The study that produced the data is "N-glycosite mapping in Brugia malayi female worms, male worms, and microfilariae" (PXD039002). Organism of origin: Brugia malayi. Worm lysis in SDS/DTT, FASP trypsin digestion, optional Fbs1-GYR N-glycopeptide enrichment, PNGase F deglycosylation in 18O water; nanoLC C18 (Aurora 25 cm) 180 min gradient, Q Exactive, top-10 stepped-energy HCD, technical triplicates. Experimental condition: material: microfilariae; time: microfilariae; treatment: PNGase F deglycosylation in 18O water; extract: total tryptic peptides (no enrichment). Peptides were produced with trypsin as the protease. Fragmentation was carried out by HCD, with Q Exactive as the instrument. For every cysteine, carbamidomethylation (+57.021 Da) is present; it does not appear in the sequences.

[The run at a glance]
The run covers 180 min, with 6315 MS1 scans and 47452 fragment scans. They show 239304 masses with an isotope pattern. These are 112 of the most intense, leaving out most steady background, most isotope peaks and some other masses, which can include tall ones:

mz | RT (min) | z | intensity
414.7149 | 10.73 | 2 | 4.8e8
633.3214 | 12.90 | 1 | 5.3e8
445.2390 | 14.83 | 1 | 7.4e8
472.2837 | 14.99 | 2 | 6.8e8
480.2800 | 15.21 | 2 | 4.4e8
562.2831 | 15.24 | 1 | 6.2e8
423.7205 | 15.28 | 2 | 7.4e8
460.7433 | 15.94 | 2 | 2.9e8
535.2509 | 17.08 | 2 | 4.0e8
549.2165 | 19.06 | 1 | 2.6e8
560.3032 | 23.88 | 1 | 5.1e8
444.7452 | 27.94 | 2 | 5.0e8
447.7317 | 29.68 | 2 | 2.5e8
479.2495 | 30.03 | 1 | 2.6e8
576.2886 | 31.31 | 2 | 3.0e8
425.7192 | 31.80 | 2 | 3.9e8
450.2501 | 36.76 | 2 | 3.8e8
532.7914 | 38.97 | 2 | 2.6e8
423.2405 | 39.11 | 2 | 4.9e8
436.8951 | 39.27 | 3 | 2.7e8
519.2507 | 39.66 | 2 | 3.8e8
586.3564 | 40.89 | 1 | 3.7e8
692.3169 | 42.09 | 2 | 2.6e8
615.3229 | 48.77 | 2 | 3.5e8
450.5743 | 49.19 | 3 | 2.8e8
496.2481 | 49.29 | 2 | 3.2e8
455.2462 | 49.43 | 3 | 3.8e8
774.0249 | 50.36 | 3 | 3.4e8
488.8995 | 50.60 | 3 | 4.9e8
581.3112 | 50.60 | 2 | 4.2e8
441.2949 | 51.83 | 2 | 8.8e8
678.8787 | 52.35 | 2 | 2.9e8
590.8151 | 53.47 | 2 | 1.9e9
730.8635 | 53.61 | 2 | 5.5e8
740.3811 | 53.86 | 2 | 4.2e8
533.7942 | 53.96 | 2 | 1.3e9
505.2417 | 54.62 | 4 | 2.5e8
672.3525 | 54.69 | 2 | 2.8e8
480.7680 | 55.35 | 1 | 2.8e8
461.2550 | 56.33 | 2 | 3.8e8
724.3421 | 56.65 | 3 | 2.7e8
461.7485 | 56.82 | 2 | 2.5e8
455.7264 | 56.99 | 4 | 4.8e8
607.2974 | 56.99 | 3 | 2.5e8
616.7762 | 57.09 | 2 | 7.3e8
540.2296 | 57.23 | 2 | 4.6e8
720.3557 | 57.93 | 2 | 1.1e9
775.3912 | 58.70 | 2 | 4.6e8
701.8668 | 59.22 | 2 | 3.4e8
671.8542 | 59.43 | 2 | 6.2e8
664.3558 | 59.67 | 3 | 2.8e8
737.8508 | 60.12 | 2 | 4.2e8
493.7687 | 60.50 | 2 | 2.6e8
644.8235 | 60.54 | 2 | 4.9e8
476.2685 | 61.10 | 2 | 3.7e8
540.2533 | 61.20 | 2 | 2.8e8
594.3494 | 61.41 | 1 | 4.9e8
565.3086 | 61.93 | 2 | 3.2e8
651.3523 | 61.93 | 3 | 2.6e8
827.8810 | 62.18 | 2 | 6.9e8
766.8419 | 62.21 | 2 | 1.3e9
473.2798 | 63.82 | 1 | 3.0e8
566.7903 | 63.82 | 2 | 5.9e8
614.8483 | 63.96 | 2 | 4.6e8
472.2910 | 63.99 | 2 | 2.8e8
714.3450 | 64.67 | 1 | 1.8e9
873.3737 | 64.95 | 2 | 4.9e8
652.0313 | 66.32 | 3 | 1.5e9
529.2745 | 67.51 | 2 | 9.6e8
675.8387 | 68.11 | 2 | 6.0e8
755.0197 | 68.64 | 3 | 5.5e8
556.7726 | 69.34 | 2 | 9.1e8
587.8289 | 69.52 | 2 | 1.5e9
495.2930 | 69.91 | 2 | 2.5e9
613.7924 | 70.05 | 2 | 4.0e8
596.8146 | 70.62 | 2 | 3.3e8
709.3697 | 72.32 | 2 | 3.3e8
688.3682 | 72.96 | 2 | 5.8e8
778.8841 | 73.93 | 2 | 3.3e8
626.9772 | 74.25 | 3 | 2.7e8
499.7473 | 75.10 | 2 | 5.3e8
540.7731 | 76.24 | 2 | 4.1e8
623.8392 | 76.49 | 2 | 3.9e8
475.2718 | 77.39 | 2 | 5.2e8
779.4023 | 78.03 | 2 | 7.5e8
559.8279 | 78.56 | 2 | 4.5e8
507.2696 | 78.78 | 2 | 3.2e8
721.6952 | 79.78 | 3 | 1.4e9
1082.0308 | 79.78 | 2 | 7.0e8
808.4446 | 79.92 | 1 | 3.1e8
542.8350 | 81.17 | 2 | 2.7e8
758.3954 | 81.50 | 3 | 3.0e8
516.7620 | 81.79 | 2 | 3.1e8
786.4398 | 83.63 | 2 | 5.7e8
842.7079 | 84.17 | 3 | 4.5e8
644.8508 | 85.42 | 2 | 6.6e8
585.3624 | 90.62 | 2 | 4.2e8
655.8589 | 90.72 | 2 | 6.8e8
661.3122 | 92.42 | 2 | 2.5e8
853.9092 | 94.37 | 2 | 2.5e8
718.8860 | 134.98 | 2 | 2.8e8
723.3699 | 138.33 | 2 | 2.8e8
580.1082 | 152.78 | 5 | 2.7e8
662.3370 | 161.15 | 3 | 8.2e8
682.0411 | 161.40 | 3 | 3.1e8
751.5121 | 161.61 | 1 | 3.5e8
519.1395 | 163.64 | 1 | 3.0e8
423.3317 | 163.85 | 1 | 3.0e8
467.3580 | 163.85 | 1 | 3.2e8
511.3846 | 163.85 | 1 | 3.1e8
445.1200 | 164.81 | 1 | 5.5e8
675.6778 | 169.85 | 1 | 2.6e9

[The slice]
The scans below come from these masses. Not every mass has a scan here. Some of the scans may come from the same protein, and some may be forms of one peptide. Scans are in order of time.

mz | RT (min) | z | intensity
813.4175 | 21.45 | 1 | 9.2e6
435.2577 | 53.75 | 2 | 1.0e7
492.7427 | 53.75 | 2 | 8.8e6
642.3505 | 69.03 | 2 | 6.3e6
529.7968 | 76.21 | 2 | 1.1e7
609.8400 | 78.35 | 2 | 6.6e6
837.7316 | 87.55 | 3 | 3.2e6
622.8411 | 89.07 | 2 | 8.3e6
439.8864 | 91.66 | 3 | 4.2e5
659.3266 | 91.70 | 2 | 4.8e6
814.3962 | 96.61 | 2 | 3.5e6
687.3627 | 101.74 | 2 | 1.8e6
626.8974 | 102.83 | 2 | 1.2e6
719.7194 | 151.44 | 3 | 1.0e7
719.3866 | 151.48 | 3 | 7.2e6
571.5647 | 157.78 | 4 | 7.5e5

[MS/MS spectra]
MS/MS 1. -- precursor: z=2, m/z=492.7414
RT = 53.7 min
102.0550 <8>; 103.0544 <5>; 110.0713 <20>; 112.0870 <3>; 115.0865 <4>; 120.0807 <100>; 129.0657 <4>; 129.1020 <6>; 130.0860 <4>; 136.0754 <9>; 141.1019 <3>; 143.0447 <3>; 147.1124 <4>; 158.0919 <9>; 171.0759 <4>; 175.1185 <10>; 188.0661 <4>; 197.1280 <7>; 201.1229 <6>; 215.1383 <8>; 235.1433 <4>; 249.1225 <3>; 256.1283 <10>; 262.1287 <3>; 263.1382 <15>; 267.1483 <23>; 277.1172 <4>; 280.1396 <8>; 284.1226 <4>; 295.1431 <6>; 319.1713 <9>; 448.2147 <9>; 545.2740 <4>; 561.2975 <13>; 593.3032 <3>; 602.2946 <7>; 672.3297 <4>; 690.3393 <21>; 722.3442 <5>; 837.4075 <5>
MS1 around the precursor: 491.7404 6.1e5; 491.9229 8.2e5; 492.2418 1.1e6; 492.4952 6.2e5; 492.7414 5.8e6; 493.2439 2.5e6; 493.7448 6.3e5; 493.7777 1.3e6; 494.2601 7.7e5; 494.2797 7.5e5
Potential peptides:
* FFEIESGR	99%
Assignments: 175.12: y_1 | 319.17: y_3 | 448.21: y_4 | 561.30: y_5 | 690.34: y_6 | 837.41: y_7 | 295.14: b_2 | 158.09: y_1-NH3 | 672.33: y_6-H2O | 267.15: a_2 | 249.12: int FE-CO | 277.12: int FE | 102.06: immonium E | 112.09: immonium R-NH3 | 120.08: immonium F

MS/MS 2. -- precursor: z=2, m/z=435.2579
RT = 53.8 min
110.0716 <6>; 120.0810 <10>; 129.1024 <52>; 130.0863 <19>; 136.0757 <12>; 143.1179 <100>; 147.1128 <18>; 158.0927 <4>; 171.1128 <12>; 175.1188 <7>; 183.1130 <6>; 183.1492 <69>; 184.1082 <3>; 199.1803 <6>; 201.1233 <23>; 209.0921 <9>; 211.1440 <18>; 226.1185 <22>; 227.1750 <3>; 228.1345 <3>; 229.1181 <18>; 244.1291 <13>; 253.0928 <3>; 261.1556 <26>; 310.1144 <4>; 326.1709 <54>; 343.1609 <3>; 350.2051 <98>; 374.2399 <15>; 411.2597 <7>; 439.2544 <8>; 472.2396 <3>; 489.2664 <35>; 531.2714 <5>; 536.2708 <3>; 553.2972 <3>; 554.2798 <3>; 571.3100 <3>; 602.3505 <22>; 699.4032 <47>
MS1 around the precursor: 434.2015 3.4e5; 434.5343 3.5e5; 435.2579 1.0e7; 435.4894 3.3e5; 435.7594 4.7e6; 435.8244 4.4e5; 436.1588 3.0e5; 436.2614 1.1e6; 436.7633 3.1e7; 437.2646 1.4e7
Potential peptides:
* GLPIDLNK	99%
Assignments: 147.11: y_1 | 261.16: y_2 | 374.24: y_3 | 489.27: y_4 | 602.35: y_5 | 699.40: y_6 | 350.21: y_6++ | 171.11: b_2 | 129.10: y_1-H2O | 130.09: y_1-NH3 | 244.13: y_2-NH3 | 472.24: y_4-NH3 | 143.12: a_2 | 183.15: int LP-CO | 201.12: int ID-CO | 211.14: int LP | 228.13: int LN | 229.12: int ID | 326.17: int PID | 343.16: int DLN | 439.25: int LPID | 553.30: int PIDLN

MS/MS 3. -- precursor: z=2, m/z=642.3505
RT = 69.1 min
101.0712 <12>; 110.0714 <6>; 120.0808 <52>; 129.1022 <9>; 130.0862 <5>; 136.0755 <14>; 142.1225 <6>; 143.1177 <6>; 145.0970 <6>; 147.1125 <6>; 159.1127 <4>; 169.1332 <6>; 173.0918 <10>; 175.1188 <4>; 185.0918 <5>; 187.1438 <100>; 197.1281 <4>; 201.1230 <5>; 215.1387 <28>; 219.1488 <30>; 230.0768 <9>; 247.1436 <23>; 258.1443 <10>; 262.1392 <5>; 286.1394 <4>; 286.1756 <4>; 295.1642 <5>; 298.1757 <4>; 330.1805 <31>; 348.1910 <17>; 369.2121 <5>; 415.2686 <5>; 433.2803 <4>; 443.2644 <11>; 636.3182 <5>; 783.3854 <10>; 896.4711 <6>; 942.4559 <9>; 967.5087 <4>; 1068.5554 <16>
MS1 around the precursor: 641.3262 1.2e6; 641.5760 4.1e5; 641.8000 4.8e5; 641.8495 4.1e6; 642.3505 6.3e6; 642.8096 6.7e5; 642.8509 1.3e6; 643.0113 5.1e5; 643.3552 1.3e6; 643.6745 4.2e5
Potential peptides:
* TITALFTTTADK selected as M+1	99%
Assignments: 147.11: y_1 | 262.14: y_2 | 636.32: y_6 | 783.39: y_7 | 896.47: y_8 | 967.51: y_9 | 1068.56: y_10 | 215.14: b_2 | 129.10: y_1-H2O | 130.09: y_1-NH3 | 197.13: b_2-H2O | 298.18: b_3-H2O | 369.21: b_4-H2O | 187.14: a_2 | 145.10: int TA-CO | 173.09: int TA | 286.18: int ITA | 120.08: immonium F

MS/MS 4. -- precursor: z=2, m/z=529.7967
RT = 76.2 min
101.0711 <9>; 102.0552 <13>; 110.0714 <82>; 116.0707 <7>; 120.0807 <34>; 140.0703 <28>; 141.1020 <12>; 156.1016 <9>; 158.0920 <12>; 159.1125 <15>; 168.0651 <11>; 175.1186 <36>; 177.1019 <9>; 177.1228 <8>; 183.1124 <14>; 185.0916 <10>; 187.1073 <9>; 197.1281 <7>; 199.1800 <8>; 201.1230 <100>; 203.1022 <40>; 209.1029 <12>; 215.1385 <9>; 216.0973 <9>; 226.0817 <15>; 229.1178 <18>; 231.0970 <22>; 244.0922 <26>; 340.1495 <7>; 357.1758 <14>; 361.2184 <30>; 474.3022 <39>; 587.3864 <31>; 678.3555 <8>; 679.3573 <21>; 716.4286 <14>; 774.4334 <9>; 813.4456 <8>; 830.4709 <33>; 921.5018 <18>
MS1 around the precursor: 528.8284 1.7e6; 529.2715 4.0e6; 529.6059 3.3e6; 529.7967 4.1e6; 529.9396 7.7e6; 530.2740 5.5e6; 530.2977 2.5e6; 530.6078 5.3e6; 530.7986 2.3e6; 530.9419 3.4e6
Potential peptides:
* DLNELISVR	99%
Assignments: 175.12: y_1 | 361.22: y_3 | 474.30: y_4 | 587.39: y_5 | 716.43: y_6 | 830.47: y_7 | 229.12: b_2 | 158.09: y_1-NH3 | 813.45: y_7-NH3 | 201.12: a_2 | 357.18: int LNE | 102.06: immonium E

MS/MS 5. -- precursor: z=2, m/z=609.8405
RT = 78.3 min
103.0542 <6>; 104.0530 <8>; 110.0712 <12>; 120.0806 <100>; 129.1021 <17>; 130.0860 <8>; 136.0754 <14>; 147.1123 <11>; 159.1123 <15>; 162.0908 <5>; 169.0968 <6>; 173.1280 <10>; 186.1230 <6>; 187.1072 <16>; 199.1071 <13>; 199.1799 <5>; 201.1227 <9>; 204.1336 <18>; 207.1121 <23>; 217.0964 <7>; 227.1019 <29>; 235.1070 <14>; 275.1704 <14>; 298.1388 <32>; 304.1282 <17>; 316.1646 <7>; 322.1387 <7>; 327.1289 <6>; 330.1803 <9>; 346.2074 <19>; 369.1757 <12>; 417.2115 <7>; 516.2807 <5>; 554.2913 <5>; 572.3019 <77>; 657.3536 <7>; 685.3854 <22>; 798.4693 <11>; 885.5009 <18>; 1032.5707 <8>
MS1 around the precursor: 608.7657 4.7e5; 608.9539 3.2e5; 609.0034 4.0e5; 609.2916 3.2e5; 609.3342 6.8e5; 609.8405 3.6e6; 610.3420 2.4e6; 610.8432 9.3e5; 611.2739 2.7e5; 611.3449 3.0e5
Potential peptides:
* VSFSLIPEAAGK	99%
Assignments: 147.11: y_1 | 204.13: y_2 | 275.17: y_3 | 346.21: y_4 | 572.30: y_6 | 685.39: y_7 | 798.47: y_8 | 885.50: y_9 | 1032.57: y_10 | 187.11: b_2 | 129.10: y_1-H2O | 130.09: y_1-NH3 | 186.12: y_2-H2O | 554.29: y_6-H2O | 169.10: b_2-H2O | 316.16: b_3-H2O | 516.28: b_5-H2O | 159.11: a_2 | 173.13: int SL-CO | 199.11: int PE-CO | 201.12: int SL | 207.11: int SF-CO | 217.10: int SF-H2O | 227.10: int PE | 235.11: int SF | 298.14: int PEA | 304.13: int SFS-H2O | 322.14: int SFS | 369.18: int PEAA | 120.08: immonium F

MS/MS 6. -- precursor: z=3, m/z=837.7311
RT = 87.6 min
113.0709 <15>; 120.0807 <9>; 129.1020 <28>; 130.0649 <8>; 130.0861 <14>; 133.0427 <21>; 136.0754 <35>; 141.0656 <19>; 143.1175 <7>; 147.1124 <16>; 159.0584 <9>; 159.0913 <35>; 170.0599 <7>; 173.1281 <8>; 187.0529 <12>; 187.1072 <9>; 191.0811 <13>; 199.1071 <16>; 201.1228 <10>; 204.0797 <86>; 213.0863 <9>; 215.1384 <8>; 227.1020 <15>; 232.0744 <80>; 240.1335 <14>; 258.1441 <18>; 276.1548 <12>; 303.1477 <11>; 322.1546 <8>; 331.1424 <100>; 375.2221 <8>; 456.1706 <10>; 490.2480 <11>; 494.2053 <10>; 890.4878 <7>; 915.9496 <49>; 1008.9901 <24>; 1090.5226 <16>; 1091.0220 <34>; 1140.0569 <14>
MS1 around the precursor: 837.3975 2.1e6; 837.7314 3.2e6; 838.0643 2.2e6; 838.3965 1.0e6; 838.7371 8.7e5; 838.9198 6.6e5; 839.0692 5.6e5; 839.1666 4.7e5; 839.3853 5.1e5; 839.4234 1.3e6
Potential peptides:
* CAVYWPENDDKLELSTVDVEK selected as M+1	90%
Assignments: 147.11: y_1 | 276.15: y_2 | 375.22: y_3 | 490.25: y_4 | 890.49: y_8 | 915.95: y_16++ | 1008.99: y_17++ | 1090.52: y_18++ | 1140.06: y_19++ | 232.07: b_2 | 331.14: b_3 | 494.21: b_4 | 129.10: y_1-H2O | 130.09: y_1-NH3 | 258.14: y_2-H2O | 133.04: a_1 | 204.08: a_2 | 303.15: a_3 | 173.13: int LS-CO | 199.11: int PE-CO | 201.12: int LS | 227.10: int PE | 456.17: int PEND | 136.08: immonium Y | 159.09: immonium W | 1091.02: y_18++ isotope

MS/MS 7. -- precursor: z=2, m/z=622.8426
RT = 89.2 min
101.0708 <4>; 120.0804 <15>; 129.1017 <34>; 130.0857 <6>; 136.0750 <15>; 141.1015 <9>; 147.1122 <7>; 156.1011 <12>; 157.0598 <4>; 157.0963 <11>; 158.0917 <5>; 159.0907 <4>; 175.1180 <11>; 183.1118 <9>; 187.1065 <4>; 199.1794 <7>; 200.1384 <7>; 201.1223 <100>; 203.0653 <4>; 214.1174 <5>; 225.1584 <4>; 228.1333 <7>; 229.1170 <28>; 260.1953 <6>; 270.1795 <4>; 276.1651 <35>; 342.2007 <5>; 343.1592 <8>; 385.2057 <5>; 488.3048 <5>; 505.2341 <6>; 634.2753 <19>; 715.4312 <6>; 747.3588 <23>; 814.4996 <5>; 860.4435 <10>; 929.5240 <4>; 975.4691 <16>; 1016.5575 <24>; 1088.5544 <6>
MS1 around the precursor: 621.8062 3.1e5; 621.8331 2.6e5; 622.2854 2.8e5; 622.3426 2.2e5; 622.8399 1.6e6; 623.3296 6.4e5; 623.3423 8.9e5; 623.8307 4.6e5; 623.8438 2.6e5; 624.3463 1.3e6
Potential peptides:
* DISDVNIDILK	99%
Assignments: 147.11: y_1 | 260.20: y_2 | 488.30: y_4 | 715.43: y_6 | 814.50: y_7 | 929.52: y_8 | 1016.56: y_9 | 229.12: b_2 | 129.10: y_1-H2O | 130.09: y_1-NH3 | 201.12: a_2 | 342.20: int IDI | 343.16: int NID

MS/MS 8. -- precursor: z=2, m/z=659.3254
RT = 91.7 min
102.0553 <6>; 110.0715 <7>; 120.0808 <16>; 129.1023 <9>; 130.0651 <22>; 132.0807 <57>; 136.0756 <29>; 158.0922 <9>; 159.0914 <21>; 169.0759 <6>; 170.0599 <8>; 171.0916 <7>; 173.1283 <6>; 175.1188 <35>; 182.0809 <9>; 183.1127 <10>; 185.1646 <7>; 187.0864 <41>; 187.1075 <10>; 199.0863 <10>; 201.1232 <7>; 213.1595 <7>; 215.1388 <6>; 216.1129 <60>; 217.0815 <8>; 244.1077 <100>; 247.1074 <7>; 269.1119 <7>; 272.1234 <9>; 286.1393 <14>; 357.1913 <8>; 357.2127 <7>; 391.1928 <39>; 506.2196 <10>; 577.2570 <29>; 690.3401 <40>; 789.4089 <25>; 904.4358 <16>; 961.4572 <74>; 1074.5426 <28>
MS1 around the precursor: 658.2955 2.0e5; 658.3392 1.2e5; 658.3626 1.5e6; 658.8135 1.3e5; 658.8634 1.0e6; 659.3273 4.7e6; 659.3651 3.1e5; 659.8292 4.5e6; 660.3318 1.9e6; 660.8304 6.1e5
Potential peptides:
* GWLGDVLADSER	99%
Assignments: 175.12: y_1 | 391.19: y_3 | 506.22: y_4 | 577.26: y_5 | 690.34: y_6 | 789.41: y_7 | 904.44: y_8 | 961.46: y_9 | 1074.54: y_10 | 244.11: b_2 | 357.19: b_3 | 158.09: y_1-NH3 | 216.11: a_2 | 185.16: int VL-CO | 213.16: int VL | 217.08: int SE | 272.12: int GDV | 286.14: int LGD | 102.06: immonium E | 159.09: immonium W

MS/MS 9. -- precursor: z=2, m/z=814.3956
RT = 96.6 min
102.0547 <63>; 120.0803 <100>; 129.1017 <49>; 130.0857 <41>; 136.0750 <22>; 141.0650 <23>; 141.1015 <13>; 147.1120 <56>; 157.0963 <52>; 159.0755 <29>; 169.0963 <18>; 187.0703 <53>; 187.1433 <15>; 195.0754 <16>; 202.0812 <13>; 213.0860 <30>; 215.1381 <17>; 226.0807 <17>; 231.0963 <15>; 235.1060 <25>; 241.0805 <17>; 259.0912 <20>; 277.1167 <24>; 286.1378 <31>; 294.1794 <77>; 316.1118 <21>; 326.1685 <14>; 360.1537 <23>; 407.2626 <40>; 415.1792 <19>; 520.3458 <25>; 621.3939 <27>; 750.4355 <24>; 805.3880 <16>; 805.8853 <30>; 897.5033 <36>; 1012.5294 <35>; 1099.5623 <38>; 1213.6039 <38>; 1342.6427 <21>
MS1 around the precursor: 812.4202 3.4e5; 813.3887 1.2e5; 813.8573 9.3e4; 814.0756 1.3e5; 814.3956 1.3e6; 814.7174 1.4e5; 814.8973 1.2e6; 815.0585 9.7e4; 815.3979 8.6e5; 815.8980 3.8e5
Potential peptides:
* VGEENSDFETLLFK	99%
Assignments: 147.11: y_1 | 294.18: y_2 | 407.26: y_3 | 520.35: y_4 | 621.39: y_5 | 750.44: y_6 | 897.50: y_7 | 1012.53: y_8 | 1099.56: y_9 | 1213.60: y_10 | 1342.64: y_11 | 157.10: b_2 | 286.14: b_3 | 415.18: b_4 | 130.09: y_1-NH3 | 129.10: a_2 | 805.39: prec-H2O++ | 805.89: prec-NH3++ | 159.08: int GE-CO | 187.07: int GE | 187.14: int TL-CO | 202.08: int NS | 213.09: int ET-H2O | 215.14: int TL | 231.10: int ET | 241.08: int EE-H2O | 259.09: int EE | 277.12: int FE | 316.11: int GEE | 102.05: immonium E | 120.08: immonium F

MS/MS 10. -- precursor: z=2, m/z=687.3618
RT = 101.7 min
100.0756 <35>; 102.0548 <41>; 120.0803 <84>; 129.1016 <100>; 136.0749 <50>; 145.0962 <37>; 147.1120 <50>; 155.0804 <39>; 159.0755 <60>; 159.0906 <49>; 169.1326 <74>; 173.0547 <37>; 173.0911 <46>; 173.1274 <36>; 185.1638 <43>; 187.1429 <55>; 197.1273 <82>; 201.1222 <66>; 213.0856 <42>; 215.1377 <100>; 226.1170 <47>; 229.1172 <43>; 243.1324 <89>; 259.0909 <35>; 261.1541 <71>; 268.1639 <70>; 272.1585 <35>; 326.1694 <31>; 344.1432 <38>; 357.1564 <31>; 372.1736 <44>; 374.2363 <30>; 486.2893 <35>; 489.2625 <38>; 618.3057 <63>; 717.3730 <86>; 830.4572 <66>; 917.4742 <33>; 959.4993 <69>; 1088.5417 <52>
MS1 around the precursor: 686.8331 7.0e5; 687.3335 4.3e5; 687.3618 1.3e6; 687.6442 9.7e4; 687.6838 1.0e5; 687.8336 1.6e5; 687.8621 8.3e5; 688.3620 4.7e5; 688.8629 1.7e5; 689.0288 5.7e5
Potential peptides:
* ATLEELVEDLNK	99%
Assignments: 147.11: y_1 | 261.15: y_2 | 374.24: y_3 | 489.26: y_4 | 618.31: y_5 | 717.37: y_6 | 830.46: y_7 | 959.50: y_8 | 1088.54: y_9 | 173.09: b_2 | 129.10: y_1-H2O | 155.08: b_2-H2O | 268.16: b_3-H2O | 145.10: a_2 | 344.14: int VED | 372.17: int LEE | 102.05: immonium E

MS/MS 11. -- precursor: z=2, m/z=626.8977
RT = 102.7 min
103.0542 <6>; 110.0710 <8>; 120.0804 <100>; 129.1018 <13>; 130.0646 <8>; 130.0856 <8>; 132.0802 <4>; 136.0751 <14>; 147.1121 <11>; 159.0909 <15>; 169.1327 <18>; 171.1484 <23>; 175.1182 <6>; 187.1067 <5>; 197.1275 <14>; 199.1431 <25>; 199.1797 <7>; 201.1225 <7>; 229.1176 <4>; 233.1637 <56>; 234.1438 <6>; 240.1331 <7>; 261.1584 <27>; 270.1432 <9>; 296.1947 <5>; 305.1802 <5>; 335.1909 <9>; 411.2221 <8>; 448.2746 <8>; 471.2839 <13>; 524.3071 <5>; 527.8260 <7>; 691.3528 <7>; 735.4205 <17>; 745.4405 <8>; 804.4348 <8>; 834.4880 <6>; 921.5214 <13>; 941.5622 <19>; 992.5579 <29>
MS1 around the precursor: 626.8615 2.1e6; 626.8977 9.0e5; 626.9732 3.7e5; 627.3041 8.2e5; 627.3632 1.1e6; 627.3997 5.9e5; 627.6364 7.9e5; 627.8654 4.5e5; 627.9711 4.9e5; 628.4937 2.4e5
Potential peptides:
* VVLPVVDLISAK	90%
Assignments: 147.11: y_1 | 305.18: y_3 | 745.44: y_7 | 941.56: y_9 | 471.28: y_9++ | 527.83: y_10++ | 199.14: b_2 | 129.10: y_1-H2O | 130.09: y_1-NH3 | 201.12: y_2-NH3 | 171.15: a_2 | 296.19: int PVV | 411.22: int PVVD | 524.31: int PVVDL
Further peaks fit a co-eluting peptide: FLASVSTVLTSK, charge 2, m/z 626.86; its peaks: 234.14: y_2 | 261.16: b_2 | 335.19: y_3 | 448.27: y_4 | 735.42: y_7 | 834.49: y_8 | 921.52: y_9 | 992.56: y_10

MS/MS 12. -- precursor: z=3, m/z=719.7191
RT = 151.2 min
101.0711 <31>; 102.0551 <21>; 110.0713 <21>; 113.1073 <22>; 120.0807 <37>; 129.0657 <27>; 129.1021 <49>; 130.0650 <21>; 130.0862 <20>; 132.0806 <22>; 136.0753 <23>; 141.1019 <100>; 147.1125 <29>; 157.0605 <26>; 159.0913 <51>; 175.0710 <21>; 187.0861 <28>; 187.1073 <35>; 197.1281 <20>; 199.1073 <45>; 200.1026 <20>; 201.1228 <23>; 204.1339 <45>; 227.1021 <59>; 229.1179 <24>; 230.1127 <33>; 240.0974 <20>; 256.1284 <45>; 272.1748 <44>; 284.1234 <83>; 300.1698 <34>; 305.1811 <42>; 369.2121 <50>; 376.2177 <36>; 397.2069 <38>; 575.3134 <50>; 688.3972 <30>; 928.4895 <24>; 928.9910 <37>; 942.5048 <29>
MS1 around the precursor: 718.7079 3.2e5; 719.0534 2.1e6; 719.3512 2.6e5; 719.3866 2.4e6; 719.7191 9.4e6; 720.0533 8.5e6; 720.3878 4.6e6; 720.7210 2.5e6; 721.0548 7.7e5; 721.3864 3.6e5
Potential peptides:
* LWLDVLDSSLNELEQRPK selected as M+2	30%
* anything else	70%
Assignments: 147.11: y_1 | 928.49: y_16++ | 300.17: b_2 | 942.50: b_8 | 129.10: y_1-H2O | 130.09: y_1-NH3 | 272.17: a_2 | 101.07: immonium Q | 102.06: immonium E | 159.09: immonium W | 928.99: y_16++ isotope

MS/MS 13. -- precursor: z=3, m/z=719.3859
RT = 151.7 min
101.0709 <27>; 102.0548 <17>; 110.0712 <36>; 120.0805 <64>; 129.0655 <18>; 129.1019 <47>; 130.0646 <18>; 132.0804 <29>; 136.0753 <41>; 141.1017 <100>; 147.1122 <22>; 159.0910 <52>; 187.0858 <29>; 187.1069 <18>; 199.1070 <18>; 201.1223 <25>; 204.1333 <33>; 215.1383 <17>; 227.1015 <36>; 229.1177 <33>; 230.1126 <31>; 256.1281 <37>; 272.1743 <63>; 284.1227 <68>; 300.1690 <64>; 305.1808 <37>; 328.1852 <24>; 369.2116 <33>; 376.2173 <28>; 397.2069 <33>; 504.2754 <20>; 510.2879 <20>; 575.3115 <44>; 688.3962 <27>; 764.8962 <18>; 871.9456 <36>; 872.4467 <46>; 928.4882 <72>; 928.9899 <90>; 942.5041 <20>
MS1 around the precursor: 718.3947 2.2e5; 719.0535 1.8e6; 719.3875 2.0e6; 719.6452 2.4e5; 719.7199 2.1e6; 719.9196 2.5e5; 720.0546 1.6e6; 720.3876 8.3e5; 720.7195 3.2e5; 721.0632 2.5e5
Potential peptides:
* LWLDVLDSSLNELEQRPK selected as M+1	90%
Assignments: 147.11: y_1 | 764.90: y_13++ | 871.95: y_15++ | 928.49: y_16++ | 300.17: b_2 | 129.10: y_1-H2O | 272.17: a_2 | 328.19: int LDV | 101.07: immonium Q | 102.05: immonium E | 159.09: immonium W | 872.45: y_15++ isotope | 928.99: y_16++ isotope

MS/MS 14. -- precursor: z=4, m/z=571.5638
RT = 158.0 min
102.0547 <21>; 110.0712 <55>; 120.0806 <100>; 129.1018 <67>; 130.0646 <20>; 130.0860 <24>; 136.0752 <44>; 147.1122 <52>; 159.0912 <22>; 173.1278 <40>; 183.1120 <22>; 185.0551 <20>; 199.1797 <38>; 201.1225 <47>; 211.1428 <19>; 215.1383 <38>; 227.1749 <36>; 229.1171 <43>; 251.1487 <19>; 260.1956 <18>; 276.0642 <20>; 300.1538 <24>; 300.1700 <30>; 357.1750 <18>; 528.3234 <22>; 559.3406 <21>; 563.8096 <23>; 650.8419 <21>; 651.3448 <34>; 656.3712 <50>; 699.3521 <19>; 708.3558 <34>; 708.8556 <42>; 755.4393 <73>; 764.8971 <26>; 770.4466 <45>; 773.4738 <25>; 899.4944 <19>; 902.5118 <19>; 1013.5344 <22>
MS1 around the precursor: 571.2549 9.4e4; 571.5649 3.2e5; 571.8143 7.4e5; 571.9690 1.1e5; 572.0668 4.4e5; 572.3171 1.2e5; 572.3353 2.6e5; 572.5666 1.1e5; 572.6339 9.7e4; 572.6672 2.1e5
Potential peptides:
* KLWLDVLDSSLNELEQRPK	99%
Assignments: 147.11: y_1 | 528.32: y_4 | 770.45: y_6 | 899.49: y_7 | 1013.53: y_8 | 563.81: y_9++ | 650.84: y_11++ | 708.36: y_12++ | 764.90: y_13++ | 656.37: b_5 | 755.44: b_6 | 129.10: y_1-H2O | 130.09: y_1-NH3 | 699.35: y_12-H2O++ | 357.18: int LNE | 102.05: immonium E | 159.09: immonium W | 708.86: y_12++ isotope

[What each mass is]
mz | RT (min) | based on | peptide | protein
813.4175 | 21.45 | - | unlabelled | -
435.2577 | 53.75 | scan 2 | GLPIDLNK | Bma-cerk-1
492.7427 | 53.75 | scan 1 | FFEIESGR | Bma-mca-3
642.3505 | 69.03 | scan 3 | TITALFTTTADK selected as M+1 | Bma-cerk-1
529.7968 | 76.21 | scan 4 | DLNELISVR | Bma-cerk-1
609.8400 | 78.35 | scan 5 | VSFSLIPEAAGK | Bma-cerk-1
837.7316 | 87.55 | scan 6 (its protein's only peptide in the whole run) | CAVYWPENDDKLELSTVDVEK selected as M+1 | Bm6683 (A0A0H5SJU6) (rests on one peptide)
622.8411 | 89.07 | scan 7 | DISDVNIDILK | Bma-cerk-1
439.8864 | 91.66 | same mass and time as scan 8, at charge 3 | GWLGDVLADSER | Bma-cerk-1
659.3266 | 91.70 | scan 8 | GWLGDVLADSER | Bma-cerk-1
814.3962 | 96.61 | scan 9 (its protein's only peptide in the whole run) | VGEENSDFETLLFK | Bm6683 (A0A0H5SJU6) (rests on one peptide)
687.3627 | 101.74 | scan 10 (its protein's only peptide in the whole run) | ATLEELVEDLNK | Bma-dys-1 (rests on one peptide)
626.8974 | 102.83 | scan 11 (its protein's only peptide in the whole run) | VVLPVVDLISAK | bma-gly-8 (rests on one peptide)
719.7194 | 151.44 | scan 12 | LWLDVLDSSLNELEQRPK selected as M+2 (only a guess) | Bma-cerk-1, if the peptide is right
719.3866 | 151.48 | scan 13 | LWLDVLDSSLNELEQRPK selected as M+1 | Bma-cerk-1
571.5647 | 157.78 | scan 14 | KLWLDVLDSSLNELEQRPK | Bma-cerk-1

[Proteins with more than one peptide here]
- Scans 2, 3, 4, 5, 7, 8, 13 and 14: 8 peptides of DAGKc domain-containing protein (Bma-cerk-1, A0A4E9FJB7). These scans cover residues 81-89, 98-105, 133-163, 253-263, 327-338 and 365-376 of its 569 residues. Scan 12 may belong here too.
- Scans 6 and 9: 2 peptides of Bm6683 (Bm6683, A0A0H5SJU6). These scans cover residues 126-160 of its 304 residues.